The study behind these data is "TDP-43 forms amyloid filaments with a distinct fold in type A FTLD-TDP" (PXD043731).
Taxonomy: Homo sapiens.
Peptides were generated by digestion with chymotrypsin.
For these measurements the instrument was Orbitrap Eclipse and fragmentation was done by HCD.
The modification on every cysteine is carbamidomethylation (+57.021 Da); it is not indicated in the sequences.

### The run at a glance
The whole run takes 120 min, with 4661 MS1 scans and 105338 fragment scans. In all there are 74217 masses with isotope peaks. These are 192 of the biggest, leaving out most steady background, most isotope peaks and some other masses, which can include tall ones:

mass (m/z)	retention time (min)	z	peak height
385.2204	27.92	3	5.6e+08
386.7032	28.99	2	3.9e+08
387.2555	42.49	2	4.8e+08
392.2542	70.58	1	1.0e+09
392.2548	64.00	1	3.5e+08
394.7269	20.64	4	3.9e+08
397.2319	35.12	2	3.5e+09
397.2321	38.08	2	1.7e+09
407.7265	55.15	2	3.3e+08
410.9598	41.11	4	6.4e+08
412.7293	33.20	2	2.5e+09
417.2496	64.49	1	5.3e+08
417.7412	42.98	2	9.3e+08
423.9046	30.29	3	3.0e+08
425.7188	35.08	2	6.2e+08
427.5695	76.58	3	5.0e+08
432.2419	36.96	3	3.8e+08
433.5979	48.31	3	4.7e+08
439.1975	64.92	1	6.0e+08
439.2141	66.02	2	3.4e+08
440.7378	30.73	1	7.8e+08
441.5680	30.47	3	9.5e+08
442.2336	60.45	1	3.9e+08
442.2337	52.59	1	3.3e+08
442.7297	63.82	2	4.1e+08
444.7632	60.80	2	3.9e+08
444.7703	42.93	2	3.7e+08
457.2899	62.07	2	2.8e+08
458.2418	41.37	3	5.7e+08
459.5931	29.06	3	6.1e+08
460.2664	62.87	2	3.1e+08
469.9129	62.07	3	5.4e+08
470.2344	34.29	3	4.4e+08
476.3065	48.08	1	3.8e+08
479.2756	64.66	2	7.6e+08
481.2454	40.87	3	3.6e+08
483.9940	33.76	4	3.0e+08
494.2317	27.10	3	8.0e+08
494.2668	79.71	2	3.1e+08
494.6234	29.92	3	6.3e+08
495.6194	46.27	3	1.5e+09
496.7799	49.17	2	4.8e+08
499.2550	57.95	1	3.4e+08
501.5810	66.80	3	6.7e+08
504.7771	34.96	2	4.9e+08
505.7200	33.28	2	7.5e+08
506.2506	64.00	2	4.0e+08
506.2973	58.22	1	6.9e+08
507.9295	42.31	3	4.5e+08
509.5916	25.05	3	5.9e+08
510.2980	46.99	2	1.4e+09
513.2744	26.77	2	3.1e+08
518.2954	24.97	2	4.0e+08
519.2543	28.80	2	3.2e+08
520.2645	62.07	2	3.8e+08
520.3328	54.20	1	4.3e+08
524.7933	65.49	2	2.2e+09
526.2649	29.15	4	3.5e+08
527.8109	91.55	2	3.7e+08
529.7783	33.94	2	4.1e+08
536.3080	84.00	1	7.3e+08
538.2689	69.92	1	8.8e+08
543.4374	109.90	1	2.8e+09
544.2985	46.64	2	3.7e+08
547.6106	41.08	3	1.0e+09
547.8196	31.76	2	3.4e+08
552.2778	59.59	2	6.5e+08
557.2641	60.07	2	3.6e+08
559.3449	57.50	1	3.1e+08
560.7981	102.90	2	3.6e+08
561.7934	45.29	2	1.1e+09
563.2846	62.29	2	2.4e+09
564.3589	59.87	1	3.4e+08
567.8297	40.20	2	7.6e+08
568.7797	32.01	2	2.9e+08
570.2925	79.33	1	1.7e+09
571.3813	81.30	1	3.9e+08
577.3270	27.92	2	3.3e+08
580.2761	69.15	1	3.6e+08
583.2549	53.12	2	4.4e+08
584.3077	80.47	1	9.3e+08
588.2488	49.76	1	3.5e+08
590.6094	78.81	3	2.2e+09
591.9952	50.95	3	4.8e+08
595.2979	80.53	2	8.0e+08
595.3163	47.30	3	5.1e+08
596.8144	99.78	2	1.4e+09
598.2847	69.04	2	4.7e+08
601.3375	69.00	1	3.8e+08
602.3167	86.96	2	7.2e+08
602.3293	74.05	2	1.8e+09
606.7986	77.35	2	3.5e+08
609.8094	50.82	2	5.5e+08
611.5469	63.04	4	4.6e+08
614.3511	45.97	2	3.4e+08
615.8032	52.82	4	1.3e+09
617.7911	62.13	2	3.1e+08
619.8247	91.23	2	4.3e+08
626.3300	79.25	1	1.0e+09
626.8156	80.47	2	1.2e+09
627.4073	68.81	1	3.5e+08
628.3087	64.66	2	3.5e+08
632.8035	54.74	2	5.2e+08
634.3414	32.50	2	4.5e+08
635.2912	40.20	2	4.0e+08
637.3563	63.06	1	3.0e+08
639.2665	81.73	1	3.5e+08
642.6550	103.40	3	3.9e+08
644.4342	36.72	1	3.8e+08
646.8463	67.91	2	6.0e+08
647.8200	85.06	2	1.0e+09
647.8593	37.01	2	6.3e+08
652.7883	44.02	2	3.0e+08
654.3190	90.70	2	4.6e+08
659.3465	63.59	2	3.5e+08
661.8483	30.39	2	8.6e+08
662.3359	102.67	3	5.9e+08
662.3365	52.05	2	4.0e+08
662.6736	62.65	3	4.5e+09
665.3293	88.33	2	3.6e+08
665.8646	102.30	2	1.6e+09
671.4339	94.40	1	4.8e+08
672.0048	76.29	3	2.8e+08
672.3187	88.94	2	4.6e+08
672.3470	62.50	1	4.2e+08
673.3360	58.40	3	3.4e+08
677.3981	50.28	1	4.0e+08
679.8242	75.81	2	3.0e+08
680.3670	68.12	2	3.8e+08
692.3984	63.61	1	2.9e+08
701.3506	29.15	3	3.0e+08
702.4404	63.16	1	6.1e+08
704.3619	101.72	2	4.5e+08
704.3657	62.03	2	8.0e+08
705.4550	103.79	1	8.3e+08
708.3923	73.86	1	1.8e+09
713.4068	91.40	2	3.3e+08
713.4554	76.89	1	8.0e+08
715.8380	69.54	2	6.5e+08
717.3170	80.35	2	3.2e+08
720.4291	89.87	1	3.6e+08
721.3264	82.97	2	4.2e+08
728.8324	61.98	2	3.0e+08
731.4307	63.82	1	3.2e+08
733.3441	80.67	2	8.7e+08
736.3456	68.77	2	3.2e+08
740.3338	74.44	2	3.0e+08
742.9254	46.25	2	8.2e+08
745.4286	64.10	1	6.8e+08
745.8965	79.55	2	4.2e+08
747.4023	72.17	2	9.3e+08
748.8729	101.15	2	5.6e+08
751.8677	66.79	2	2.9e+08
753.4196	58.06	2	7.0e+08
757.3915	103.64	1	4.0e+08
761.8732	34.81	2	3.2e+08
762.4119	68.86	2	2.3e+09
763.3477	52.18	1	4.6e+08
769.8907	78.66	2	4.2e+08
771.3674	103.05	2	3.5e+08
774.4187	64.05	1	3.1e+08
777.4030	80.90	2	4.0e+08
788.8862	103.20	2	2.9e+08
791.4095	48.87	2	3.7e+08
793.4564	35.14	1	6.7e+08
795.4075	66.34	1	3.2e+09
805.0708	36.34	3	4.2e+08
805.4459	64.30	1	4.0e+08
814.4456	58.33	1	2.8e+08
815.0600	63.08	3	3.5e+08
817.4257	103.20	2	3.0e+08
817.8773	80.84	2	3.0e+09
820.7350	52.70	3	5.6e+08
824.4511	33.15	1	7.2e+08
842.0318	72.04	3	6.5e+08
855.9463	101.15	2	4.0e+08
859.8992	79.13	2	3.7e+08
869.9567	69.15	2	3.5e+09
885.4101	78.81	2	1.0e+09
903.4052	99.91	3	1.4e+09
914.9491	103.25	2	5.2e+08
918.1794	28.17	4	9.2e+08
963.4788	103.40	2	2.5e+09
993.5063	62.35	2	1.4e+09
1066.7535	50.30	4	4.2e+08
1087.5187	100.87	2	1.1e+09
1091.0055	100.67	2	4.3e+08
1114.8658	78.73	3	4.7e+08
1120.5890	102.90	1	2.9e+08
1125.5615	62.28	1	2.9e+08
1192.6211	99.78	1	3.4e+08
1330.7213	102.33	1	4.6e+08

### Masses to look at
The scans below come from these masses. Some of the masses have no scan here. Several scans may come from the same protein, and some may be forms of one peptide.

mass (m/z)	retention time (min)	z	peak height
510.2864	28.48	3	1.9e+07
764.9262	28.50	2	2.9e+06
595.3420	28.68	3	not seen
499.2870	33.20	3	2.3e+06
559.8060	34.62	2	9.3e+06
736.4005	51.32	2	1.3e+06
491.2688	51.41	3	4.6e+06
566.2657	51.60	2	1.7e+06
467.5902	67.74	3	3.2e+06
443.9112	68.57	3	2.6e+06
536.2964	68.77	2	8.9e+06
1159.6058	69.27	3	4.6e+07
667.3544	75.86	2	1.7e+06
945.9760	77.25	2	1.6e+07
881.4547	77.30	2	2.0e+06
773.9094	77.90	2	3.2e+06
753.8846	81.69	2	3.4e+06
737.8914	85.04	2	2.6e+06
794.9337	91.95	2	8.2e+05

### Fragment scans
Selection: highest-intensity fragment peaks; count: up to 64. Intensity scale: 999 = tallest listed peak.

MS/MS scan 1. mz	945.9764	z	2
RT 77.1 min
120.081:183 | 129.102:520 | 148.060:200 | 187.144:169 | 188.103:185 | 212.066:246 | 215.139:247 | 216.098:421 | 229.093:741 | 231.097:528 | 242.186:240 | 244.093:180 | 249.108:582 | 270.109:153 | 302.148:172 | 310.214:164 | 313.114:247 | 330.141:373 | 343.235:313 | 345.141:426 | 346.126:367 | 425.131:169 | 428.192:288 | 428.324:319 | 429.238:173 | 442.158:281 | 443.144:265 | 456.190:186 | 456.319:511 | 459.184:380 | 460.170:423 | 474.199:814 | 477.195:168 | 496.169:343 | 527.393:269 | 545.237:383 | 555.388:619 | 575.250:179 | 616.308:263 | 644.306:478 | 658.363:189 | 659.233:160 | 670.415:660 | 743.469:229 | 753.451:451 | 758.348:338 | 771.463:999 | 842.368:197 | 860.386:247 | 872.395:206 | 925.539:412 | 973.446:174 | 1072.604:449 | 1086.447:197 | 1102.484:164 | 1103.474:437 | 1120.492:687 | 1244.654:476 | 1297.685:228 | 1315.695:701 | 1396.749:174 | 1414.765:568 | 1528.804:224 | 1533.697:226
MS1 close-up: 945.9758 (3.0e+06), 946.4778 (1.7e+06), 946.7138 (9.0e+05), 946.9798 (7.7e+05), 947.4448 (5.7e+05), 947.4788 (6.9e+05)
Fragment matches:
148.060	y1 +E
249.108	y2 +T
477.195	y4 +NN
1120.492	y11
242.186	b2 +KL
343.235	b3 +T
456.319	b4 +I
555.388	b5 +V
670.415	b6 +D
771.463	b7 +T
925.539	b9 +PG
1072.604	b10 +F
1244.654	b12 +GD
1315.695	b13 +A
1414.765	b14 +V
1528.804	b15 +N
231.097	y2-H2O
345.141	y3-H2O
346.126	y3-NH3
459.184	y4-H2O
460.170	y4-NH3
1102.484	y11-H2O
1103.474	y11-NH3
753.451	b7-H2O
1297.685	b13-H2O
1396.749	b14-H2O
428.324	a4
527.393	a5
743.469	a7
187.144	internal-LT-CO
188.103	internal-NT-CO
215.139	internal-LT
216.098	internal-NT
229.093	internal-NN
244.093	internal-GDA
302.148	internal-PGF
330.141	internal-NNT
429.238	internal-TIVD
474.199	internal-PGFGD
545.237	internal-PGFGDA
120.081	immonium F
Potential peptides:
1. KLTIVDTPGFGDAVNNTE, firm
Protein: Septin-5 (SEPTIN5, Q99719)

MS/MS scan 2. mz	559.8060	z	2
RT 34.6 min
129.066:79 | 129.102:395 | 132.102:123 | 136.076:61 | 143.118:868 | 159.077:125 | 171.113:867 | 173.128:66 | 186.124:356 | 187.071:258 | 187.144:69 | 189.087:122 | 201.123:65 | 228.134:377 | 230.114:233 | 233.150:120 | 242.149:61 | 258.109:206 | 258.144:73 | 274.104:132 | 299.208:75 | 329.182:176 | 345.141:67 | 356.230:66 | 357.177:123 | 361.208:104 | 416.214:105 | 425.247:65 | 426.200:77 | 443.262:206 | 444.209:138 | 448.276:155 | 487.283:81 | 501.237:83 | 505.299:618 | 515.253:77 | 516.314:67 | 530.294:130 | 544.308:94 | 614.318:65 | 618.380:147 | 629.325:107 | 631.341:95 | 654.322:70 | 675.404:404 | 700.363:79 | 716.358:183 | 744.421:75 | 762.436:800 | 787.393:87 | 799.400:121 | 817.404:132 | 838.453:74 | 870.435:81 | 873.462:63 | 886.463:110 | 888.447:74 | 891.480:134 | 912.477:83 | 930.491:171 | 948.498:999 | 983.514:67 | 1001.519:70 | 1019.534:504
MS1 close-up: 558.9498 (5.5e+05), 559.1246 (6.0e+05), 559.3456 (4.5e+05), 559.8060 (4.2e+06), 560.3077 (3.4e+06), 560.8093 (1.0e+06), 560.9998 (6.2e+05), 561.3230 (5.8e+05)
Fragment matches:
132.102	y1 +L
233.150	y2 +T
448.276	y4 +KS
505.299	y5 +G
618.380	y6 +L
675.404	y7 +G
762.436	y8 +S
891.480	y9 +E
948.498	y10 +G
1019.534	y11 +A
171.113	b2 +VA
228.134	b3 +G
357.177	b4 +E
444.209	b5 +S
614.318	b7 +GL
886.463	b10 +GKS
487.283	y5-H2O
744.421	y8-H2O
873.462	y9-H2O
930.491	y10-H2O
1001.519	y11-H2O
426.200	b5-H2O
143.118	a2
329.182	a4
416.214	a5
129.066	internal-AG
159.077	internal-GE-CO
186.124	internal-GK
187.071	internal-GE
189.087	internal-ST
258.109	internal-AGE
258.144	internal-SGL
274.104	internal-GES
299.208	internal-LGK
345.141	internal-AGES
356.230	internal-GLGK
Potential peptides:
1. VAGESGLGKSTL, firm
Protein: Septin-5 (SEPTIN5, Q99719) (or a close relative)

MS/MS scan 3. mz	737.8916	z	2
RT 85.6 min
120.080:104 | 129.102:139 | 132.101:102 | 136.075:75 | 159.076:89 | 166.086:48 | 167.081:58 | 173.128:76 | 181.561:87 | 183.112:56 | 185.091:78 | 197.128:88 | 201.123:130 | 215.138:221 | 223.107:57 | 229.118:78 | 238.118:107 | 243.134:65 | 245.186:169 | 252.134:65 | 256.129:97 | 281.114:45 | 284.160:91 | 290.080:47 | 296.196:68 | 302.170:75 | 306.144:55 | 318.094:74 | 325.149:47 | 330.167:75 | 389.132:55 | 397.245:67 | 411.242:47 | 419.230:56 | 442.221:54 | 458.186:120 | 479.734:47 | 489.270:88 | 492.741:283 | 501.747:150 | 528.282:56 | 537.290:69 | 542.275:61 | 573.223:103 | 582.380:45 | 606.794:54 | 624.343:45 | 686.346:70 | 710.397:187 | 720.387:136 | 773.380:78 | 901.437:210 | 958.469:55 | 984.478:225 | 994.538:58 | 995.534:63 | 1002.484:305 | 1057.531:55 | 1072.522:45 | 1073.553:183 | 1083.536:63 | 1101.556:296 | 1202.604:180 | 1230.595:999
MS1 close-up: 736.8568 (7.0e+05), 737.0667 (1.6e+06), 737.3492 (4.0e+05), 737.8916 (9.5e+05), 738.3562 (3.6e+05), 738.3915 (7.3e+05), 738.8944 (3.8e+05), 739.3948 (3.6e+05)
Fragment matches:
132.101	y1 +L
245.186	y2 +I
159.076	b2 +SA
686.346	b6
773.380	b7 +S
901.437	b8 +Q
1002.484	b9 +T
501.747	b9^2
1101.556	b10 +V
1230.595	b11 +E
442.221	b8-H2O^2
984.478	b9-H2O
492.741	b9-H2O^2
1083.536	b10-H2O
542.275	b10-H2O^2
606.794	b11-H2O^2
1073.553	a10
1202.604	a11
173.128	internal-IS-CO
183.112	internal-IS-H2O
201.123	internal-IS
215.138	internal-EI-CO
229.118	internal-VE
243.134	internal-EI
330.167	internal-TVE
Potential peptides:
1. SAEERISQTVEIL, firm
Protein: Septin-5 (SEPTIN5, Q99719)

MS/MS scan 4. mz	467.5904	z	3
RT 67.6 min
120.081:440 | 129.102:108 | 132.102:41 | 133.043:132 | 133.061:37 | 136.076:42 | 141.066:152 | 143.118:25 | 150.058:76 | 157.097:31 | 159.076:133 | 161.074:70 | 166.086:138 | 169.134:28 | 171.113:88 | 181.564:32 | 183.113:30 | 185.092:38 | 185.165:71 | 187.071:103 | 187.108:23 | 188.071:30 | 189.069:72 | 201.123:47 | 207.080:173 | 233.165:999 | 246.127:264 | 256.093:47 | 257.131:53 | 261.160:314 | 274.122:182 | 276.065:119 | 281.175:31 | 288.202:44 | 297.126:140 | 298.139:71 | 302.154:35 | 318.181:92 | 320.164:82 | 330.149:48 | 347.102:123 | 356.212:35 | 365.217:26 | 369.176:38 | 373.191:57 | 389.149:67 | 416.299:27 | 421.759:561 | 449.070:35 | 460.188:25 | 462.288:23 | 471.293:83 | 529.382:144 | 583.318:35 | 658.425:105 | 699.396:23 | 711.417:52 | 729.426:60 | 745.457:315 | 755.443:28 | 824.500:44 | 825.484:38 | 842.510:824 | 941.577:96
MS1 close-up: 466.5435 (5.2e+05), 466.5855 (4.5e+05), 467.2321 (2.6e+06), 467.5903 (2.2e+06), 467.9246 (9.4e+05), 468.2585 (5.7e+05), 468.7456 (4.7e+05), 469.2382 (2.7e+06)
Fragment matches:
132.102	y1 +L
416.299	y3 +RK
529.382	y4 +I
658.425	y5 +E
745.457	y6 +S
842.510	y7 +P
421.759	y7^2
941.577	y8 +V
471.293	y8^2
187.071	b2 +AD
347.102	b3 +C
460.188	b4 +L
824.500	y7-H2O
825.484	y7-NH3
462.288	y8-H2O^2
159.076	a2
373.191	internal-CLV
389.149	internal-DCL
583.318	internal-PSEIR
711.417	internal-PSEIRK
133.043	immonium C(cam)
Potential peptides:
1. ADCLVPSEIRKL, firm
Protein: Septin-5 (SEPTIN5, Q99719)

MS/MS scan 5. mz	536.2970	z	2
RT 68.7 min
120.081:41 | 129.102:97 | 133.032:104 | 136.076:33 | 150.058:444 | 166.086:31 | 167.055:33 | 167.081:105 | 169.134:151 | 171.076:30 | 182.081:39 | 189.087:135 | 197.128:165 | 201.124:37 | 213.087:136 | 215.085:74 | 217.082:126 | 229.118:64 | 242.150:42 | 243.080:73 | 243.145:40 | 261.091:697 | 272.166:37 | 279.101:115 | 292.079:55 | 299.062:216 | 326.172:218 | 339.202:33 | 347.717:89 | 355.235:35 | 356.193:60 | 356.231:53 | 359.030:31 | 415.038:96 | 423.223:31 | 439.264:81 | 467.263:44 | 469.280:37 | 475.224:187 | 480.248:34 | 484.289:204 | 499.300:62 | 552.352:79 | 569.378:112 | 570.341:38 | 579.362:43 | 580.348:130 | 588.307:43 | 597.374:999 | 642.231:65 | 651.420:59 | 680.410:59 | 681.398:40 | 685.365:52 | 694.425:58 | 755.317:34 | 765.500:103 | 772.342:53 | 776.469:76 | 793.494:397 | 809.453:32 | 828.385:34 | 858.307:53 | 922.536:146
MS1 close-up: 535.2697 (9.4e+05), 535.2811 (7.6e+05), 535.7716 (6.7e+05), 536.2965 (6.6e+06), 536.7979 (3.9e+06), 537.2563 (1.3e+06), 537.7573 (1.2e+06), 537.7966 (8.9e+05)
Fragment matches:
150.058	y1 +M
279.101	y2 +E
475.224	y4 +PV
588.307	y5 +L
243.145	b2 +KN
356.231	b3 +I
484.289	b5 +GA
597.374	b6 +L
694.425	b7 +P
347.717	b7^2
793.494	b8 +V
922.536	b9 +E
261.091	y2-H2O
339.202	b3-NH3
467.263	b5-NH3
579.362	b6-H2O
580.348	b6-NH3
776.469	b8-NH3
569.378	a6
765.500	a8
169.134	internal-PV-CO
197.128	internal-PV
201.124	internal-VE-CO
229.118	internal-VE
242.150	internal-IGA
326.172	internal-PVE
355.235	internal-IGAL
356.193	internal-NIGA
Potential peptides:
1. KNIGALPVEM, firm
Protein: Microtubule-associated serine/threonine-protein kinase 1 (MAST1, Q9Y2H9)

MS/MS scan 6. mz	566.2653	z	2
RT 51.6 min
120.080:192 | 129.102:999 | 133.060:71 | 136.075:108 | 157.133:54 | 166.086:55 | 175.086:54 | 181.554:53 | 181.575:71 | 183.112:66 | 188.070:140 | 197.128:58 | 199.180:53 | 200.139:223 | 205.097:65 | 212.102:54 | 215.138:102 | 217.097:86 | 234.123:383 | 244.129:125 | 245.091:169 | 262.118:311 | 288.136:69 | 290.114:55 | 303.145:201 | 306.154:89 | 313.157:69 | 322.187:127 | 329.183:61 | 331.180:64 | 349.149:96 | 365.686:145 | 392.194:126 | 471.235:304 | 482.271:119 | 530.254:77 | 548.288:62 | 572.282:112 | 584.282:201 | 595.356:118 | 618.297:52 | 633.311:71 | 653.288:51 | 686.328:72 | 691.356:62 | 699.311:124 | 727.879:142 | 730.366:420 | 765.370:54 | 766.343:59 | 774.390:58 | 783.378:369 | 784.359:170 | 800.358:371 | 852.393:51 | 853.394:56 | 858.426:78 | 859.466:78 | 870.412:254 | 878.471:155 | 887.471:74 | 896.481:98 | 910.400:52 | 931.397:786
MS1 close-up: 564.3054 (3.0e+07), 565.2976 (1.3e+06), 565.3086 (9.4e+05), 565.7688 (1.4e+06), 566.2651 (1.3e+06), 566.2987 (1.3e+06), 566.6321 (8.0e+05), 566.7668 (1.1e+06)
Fragment matches:
166.086	y1 +F
303.145	y2 +H
471.235	y4 +PA
572.282	y5 +T
686.328	y6 +N
783.378	y7 +P
392.194	y7^2
870.412	y8 +S
262.118	b2 +NF
349.149	b3 +S
765.370	y7-H2O
766.343	y7-NH3
852.393	y8-H2O
853.394	y8-NH3
245.091	b2-NH3
234.123	a2
306.154	internal-PAH
618.297	internal-PNTPAH
120.080	immonium F
Potential peptides:
1. NFSPNTPAHF, firm
Protein: Microtubule-associated serine/threonine-protein kinase 1 (MAST1, Q9Y2H9)

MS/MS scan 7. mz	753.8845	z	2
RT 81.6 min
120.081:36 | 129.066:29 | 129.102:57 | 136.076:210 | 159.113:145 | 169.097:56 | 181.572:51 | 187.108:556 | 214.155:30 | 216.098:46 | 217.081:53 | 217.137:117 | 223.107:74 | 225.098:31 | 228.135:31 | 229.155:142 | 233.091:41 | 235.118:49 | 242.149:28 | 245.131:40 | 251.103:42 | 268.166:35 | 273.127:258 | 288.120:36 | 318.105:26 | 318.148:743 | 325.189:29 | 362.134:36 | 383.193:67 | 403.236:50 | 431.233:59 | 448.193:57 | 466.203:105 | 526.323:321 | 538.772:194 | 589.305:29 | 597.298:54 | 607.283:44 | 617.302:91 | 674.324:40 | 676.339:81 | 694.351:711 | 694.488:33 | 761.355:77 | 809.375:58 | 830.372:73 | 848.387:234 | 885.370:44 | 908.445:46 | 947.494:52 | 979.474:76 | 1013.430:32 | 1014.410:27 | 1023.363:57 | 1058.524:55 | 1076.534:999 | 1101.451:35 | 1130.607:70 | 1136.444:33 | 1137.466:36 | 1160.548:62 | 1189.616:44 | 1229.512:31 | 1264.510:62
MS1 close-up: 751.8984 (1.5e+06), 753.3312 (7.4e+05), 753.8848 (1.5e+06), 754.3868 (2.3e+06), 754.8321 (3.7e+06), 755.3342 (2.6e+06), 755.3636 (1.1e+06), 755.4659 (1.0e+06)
Fragment matches:
229.155	y2 +PL
597.298	y6
694.351	y7 +P
809.375	y8 +D
908.445	y9 +V
979.474	y10 +A
1076.534	y11 +P
538.772	y11^2
1189.616	y12 +I
187.108	b2 +SV
318.148	b3 +M
431.233	b4 +I
676.339	y7-H2O
1058.524	y11-H2O
169.097	b2-H2O
159.113	a2
403.236	a4
217.137	internal-MI-CO
235.118	internal-PH
245.131	internal-MI
268.166	internal-PAV
383.193	internal-PAVD
466.203	internal-PHGSS
617.302	internal-PAVDPH
Potential peptides:
1. SVMIPAVDPHGSSPL, firm
Protein: Microtubule-associated serine/threonine-protein kinase 1 (MAST1, Q9Y2H9)

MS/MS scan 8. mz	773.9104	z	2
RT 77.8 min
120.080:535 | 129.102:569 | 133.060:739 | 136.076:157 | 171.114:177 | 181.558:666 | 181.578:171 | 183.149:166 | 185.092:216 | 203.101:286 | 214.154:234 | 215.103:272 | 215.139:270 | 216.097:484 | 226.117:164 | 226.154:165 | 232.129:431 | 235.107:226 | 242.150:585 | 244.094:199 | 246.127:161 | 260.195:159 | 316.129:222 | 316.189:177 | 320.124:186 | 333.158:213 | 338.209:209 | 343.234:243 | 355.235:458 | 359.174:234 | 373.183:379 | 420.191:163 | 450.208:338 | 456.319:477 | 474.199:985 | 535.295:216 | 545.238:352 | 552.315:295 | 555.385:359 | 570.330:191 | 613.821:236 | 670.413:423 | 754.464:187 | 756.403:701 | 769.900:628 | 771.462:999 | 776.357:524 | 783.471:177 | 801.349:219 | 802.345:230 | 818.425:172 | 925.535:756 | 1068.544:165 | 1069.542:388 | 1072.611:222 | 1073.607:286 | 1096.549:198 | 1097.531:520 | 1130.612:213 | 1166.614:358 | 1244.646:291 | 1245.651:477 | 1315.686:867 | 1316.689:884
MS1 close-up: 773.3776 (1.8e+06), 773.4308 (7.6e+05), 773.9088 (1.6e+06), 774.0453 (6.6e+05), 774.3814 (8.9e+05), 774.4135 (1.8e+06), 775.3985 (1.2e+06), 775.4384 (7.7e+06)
Relative to scan 1, the neutral mass is about 344.13 Da lighter. Shared peaks include that scan's b4, b5, b6, b7, b9, b10, b12 and b13. Moved by the same mass: scan 1's y4 to 133.060 (y1 here), y11 to 776.357 (y8 here).
Fragment matches:
133.060	y1 +N
232.129	y2 +V
776.357	y8
343.234	b3 +KLT
456.319	b4 +I
555.385	b5 +V
670.413	b6 +D
771.462	b7 +T
925.535	b9 +PG
1072.611	b10 +F
1244.646	b12 +GD
1315.686	b13 +A
215.103	y2-NH3
613.821	b12-H2O^2
244.094	internal-GDA
320.124	internal-FGD
359.174	internal-PGFG
474.199	internal-PGFGD
545.238	internal-PGFGDA
120.080	immonium F
1073.607	b10+i
1316.689	b13+i
Potential peptides:
1. KLTIVDTPGFGDAVN, firm
Protein: Septin-5 (SEPTIN5, Q99719)

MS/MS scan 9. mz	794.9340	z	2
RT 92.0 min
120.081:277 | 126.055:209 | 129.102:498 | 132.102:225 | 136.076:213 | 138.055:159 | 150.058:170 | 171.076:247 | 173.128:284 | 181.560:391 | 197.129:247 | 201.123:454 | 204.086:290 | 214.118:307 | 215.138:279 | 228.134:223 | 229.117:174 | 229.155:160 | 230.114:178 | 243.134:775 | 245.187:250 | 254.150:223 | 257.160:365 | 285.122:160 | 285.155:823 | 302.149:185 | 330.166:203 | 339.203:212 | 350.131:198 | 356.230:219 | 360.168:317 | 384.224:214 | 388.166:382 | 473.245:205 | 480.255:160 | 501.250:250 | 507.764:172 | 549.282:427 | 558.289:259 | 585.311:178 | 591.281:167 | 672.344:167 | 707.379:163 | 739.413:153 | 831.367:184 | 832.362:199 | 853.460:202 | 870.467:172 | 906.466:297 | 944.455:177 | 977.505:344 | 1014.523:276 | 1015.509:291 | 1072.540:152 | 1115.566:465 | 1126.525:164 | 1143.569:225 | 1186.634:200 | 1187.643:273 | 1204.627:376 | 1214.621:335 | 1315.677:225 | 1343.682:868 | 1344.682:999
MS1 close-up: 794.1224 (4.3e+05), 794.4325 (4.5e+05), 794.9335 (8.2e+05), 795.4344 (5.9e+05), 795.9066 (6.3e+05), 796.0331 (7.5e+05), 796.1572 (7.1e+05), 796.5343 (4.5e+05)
Fragment matches:
132.102	y1 +L
245.187	y2 +I
201.123	b2 +LS
1014.523	b9
507.764	b9^2
1115.566	b10 +T
558.289	b10^2
1343.682	b12 +VE
672.344	b12^2
254.150	b3-H2O
549.282	b10-H2O^2
173.128	a2
1315.677	a12
330.166	internal-TVE
1344.682	b12+i
Potential peptides:
1. LSAEERISQTVEIL isolated at M+1, firm
Protein: Septin-5 (SEPTIN5, Q99719)

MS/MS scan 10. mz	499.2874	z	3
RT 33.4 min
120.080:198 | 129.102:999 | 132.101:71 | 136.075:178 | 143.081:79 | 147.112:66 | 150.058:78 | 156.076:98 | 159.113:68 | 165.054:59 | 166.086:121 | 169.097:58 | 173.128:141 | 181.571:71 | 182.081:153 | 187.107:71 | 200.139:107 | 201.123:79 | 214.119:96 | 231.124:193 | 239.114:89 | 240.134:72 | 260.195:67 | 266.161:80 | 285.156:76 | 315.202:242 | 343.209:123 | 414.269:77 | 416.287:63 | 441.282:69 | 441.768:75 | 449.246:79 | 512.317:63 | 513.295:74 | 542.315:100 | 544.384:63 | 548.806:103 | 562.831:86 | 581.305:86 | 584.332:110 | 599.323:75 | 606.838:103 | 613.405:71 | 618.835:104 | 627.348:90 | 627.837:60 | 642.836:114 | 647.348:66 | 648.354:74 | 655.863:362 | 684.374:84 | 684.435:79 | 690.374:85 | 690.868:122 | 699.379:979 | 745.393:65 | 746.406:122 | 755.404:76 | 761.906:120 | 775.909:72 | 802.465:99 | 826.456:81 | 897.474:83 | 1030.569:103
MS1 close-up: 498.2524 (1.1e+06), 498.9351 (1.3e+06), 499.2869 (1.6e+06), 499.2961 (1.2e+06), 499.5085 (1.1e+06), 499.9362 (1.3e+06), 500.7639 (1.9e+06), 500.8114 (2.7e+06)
Fragment matches:
132.101	y1 +L
260.195	y2 +K
416.287	y4 +GV
544.384	y5 +K
802.465	y7 +EE
1030.569	y9 +DI
684.374	y12^2 +HTV
266.161	b2 +KH
581.305	b5 +TVD
618.835	b11^2
606.838	y11-H2O^2
449.246	b4-NH3
Potential peptides:
1. KHTVDIEEKGVKL, good
Protein: Septin-5 (SEPTIN5, Q99719)

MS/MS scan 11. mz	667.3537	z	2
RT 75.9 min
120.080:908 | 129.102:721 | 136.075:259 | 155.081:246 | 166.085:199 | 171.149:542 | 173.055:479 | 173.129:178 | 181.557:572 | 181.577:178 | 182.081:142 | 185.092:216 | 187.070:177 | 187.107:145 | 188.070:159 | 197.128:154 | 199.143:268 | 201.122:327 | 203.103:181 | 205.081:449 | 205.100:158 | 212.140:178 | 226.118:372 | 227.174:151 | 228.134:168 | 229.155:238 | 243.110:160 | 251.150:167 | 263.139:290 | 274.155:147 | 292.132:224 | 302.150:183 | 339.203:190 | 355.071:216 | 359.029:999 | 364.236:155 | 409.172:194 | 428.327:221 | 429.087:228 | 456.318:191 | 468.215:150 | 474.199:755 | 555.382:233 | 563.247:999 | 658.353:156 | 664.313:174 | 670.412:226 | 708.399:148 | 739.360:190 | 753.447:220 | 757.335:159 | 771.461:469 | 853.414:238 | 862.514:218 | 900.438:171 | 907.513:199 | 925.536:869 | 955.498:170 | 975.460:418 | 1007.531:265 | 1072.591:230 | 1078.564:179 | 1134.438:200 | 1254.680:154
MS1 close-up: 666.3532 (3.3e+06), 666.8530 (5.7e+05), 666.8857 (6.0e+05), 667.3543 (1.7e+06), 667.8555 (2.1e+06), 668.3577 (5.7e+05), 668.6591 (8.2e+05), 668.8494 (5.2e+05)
Against scan 8, this peptide measures about 213.11 Da lighter. The peaks in common include scan 8's b4, b5, b6, b7, b9 and b10. Moved by the same mass: scan 8's y8 to 563.247 (y6 here).
Fragment matches:
205.081	y2 +DA
409.172	y4 +FG
563.247	y6 +PG
456.318	b4
555.382	b5 +V
670.412	b6 +D
771.461	b7 +T
925.536	b9 +PG
1072.591	b10 +F
187.070	y2-H2O
753.447	b7-H2O
907.513	b9-H2O
658.353	prec-H2O^2
302.150	internal-PGF
474.199	internal-PGFGD
120.080	immonium F
Potential peptides:
1. KLTIVDTPGFGDA, firm
Protein: Septin-5 (SEPTIN5, Q99719)

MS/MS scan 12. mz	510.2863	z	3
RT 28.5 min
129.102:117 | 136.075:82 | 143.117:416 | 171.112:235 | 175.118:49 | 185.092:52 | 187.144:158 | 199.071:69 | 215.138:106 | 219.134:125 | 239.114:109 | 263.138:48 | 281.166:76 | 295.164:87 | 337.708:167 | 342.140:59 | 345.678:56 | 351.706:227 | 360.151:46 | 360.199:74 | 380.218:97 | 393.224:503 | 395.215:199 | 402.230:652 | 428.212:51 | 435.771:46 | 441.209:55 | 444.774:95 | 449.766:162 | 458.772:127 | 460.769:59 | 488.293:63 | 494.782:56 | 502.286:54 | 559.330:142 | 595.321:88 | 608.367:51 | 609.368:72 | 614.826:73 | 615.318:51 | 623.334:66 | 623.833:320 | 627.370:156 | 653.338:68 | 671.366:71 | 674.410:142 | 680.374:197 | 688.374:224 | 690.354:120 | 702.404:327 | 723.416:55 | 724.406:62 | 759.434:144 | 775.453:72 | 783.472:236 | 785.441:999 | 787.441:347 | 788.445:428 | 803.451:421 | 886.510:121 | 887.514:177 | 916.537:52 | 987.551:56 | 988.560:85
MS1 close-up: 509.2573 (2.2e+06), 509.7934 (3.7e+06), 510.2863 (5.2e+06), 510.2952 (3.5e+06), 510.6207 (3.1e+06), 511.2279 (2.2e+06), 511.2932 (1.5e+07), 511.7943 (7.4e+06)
Fragment matches:
175.118	y1 +R
360.199	y3 +GQ
488.293	y4 +K
559.330	y5 +A
688.374	y6 +E
787.441	y7 +V
886.510	y8 +V
987.551	y9 +T
623.334	y12^2 +GSN
171.112	b2 +AV
671.366	y13-NH3^2
724.406	b8-H2O
143.117	a2
360.151	internal-GSNT
Potential peptides:
1. AVIGSNTVVEAKGQR, firm
Protein: Septin-5 (SEPTIN5, Q99719)

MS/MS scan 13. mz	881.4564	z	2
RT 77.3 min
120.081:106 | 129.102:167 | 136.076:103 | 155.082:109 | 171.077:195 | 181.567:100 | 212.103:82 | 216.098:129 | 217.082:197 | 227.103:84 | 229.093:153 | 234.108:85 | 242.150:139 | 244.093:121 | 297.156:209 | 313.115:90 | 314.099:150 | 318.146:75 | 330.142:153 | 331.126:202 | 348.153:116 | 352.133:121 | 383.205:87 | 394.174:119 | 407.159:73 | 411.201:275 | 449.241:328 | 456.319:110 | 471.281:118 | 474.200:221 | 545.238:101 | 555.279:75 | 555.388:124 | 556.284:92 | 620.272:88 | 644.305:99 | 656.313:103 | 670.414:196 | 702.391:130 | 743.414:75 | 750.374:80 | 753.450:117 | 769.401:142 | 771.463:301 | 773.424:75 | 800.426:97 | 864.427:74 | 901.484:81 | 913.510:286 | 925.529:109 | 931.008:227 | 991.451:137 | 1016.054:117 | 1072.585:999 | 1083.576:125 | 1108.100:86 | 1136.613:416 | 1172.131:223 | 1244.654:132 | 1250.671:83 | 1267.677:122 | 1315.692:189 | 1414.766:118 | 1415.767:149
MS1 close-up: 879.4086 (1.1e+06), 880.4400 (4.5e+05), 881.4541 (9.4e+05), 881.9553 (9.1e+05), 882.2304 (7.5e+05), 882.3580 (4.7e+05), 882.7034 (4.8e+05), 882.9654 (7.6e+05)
Against scan 1, the neutral mass is about 129.04 Da lighter. Shared peaks include scan 1's b4, b5, b6, b7, b9, b12, b13 and b14. Shifted by that mass: scan 1's y4 to 348.153 (y3 here), y11 to 991.451 (y10 here).
Fragment matches:
234.108	y2 +NT
348.153	y3 +N
991.451	y10
456.319	b4
555.388	b5 +V
670.414	b6 +D
771.463	b7 +T
925.529	b9 +PG
1244.654	b12 +FGD
1315.692	b13 +A
1414.766	b14 +V
216.098	y2-H2O
217.082	y2-NH3
330.142	y3-H2O
331.126	y3-NH3
753.450	b7-H2O
244.093	internal-GDA
474.200	internal-PGFGD
545.238	internal-PGFGDA
120.081	immonium F
1415.767	b14+i
Potential peptides:
1. KLTIVDTPGFGDAVNNT, firm
Protein: Septin-5 (SEPTIN5, Q99719)

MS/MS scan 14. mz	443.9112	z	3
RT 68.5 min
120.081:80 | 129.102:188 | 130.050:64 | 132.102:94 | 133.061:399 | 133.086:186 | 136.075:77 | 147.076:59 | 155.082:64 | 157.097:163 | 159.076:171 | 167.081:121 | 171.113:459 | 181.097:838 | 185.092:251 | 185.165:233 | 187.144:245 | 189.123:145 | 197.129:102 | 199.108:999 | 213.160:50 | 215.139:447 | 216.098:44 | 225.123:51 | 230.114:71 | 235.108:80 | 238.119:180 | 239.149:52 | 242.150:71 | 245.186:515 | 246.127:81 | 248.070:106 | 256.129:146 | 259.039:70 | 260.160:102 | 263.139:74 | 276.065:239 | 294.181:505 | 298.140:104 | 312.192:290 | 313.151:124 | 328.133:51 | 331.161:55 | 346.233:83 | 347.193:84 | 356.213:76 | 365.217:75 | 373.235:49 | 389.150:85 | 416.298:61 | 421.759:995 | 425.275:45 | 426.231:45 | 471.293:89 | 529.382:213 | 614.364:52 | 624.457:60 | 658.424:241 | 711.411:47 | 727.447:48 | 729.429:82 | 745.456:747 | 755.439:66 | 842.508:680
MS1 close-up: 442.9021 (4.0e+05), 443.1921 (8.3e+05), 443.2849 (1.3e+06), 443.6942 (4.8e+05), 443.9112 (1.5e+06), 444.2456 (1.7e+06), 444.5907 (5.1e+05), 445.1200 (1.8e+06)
Against scan 4, this peptide measures about 71.04 Da lighter. Recurring here: scan 4's y1, y3, y4, y5, y6, y7, y7^2 and y8^2. Shifted by that mass: scan 4's b3 to 276.065 (b2 here), b4 to 389.150 (b3 here).
Fragment matches:
132.102	y1 +L
416.298	y3 +RK
529.382	y4 +I
658.424	y5 +E
745.456	y6 +S
373.235	y6^2
842.508	y7 +P
421.759	y7^2
471.293	y8^2 +V
276.065	b2 +DC
389.150	b3 +L
727.447	y6-H2O
248.070	a2
711.411	internal-PSEIRK
Potential peptides:
1. DCLVPSEIRKL, firm
Protein: Septin-5 (SEPTIN5, Q99719)

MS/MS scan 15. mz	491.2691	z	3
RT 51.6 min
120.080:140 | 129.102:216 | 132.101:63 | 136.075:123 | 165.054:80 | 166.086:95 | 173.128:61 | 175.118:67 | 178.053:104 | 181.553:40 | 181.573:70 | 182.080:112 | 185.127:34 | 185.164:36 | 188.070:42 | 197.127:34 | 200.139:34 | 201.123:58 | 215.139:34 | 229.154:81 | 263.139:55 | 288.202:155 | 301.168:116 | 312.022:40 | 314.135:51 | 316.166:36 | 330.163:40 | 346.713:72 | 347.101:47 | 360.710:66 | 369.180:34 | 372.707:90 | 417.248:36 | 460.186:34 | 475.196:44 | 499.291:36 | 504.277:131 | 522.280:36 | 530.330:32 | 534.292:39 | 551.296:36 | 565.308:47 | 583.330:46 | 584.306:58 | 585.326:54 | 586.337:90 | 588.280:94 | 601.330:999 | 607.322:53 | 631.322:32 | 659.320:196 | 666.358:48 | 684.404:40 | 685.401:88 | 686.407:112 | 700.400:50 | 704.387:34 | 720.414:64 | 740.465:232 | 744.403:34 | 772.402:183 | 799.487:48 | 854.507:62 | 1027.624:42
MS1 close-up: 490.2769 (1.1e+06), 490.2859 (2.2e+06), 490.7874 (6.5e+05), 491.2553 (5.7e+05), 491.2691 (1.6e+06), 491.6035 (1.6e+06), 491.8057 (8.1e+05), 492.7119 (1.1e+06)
Fragment matches:
175.118	y1 +R
288.202	y2 +I
417.248	y3 +E
504.277	y4 +S
601.330	y5 +P
301.168	y5^2
700.400	y6 +V
185.127	b2 +IA
499.291	b5 +KAD
659.320	b6 +C
330.163	b6^2
772.402	b7 +L
584.306	y5-NH3
631.322	a6
744.403	a7
314.135	internal-PSE
347.101	internal-ADC
460.186	internal-ADCL
475.196	internal-KADC
Potential peptides:
1. IAKADCLVPSEIR, firm
Protein: Septin-5 (SEPTIN5, Q99719)

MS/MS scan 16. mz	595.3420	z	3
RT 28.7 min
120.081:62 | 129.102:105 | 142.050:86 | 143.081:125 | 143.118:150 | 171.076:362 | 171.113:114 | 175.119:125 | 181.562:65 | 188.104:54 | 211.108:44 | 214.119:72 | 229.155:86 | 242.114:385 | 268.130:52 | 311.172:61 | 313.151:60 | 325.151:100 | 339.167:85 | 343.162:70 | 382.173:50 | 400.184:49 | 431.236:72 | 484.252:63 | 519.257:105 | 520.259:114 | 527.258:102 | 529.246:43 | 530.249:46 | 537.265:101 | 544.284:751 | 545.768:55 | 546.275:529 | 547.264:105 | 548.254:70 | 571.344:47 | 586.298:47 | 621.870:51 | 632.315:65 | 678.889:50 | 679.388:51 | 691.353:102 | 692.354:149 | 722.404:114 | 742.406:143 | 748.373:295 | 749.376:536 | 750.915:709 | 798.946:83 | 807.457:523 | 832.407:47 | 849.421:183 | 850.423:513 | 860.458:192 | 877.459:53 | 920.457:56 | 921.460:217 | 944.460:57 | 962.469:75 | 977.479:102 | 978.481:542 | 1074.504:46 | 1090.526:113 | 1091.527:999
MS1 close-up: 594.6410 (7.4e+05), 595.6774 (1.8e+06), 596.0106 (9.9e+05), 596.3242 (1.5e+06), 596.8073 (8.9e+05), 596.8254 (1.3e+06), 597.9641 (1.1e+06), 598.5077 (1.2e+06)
Compared with scan 12, this peptide measures about 255.17 Da heavier. The peaks in common include that scan's b2 and y1. Shifted by that mass, divided by the ion's charge: scan 12's y12^2 to 750.915 (y14^2 here).
Fragment matches:
175.119	y1 +R
571.344	y10^2
621.870	y11^2 +T
678.889	y12^2 +N
722.404	y13^2 +S
750.915	y14^2 +G
807.457	y15^2 +I
171.113	b2 +AV
742.406	b8
798.946	y15-NH3^2
143.118	a2
679.388	y12^2+i
Potential peptides:
1. AVIGSNTVVEAKGQRVR, firm
Protein: Septin-5 (SEPTIN5, Q99719)

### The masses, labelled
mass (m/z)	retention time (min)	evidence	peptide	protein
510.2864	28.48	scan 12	AVIGSNTVVEAKGQR	SEPTIN5
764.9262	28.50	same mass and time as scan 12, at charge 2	AVIGSNTVVEAKGQR	SEPTIN5
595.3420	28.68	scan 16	AVIGSNTVVEAKGQRVR	SEPTIN5
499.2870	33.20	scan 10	KHTVDIEEKGVKL	SEPTIN5
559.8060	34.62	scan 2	VAGESGLGKSTL	SEPTIN5 (or a close relative)
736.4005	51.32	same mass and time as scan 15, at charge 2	IAKADCLVPSEIR	SEPTIN5
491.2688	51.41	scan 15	IAKADCLVPSEIR	SEPTIN5
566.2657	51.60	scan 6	NFSPNTPAHF	MAST1
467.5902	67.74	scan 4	ADCLVPSEIRKL	SEPTIN5
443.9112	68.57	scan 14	DCLVPSEIRKL	SEPTIN5
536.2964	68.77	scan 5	KNIGALPVEM	MAST1
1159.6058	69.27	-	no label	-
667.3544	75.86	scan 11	KLTIVDTPGFGDA	SEPTIN5
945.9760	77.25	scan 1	KLTIVDTPGFGDAVNNTE	SEPTIN5
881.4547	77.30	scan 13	KLTIVDTPGFGDAVNNT	SEPTIN5
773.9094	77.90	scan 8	KLTIVDTPGFGDAVN	SEPTIN5
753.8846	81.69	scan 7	SVMIPAVDPHGSSPL	MAST1
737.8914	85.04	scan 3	SAEERISQTVEIL	SEPTIN5
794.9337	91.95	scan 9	LSAEERISQTVEIL isolated at M+1	SEPTIN5

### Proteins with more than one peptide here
- Scans 1, 2, 3, 4, 8, 9, 10, 11, 12, 13, 14, 15 and 16: 13 peptides of Septin-5 (SEPTIN5, Q99719). These scans cover residues 49-60, 76-120, 188-202 and 245-261 of its 369 residues. 1 of the peptides could also come from a close relative.
- Scans 5, 6 and 7: 3 peptides of Microtubule-associated serine/threonine-protein kinase 1 (MAST1, Q9Y2H9). These scans cover residues 67-76, 464-473 and 919-933 of its 1570 residues.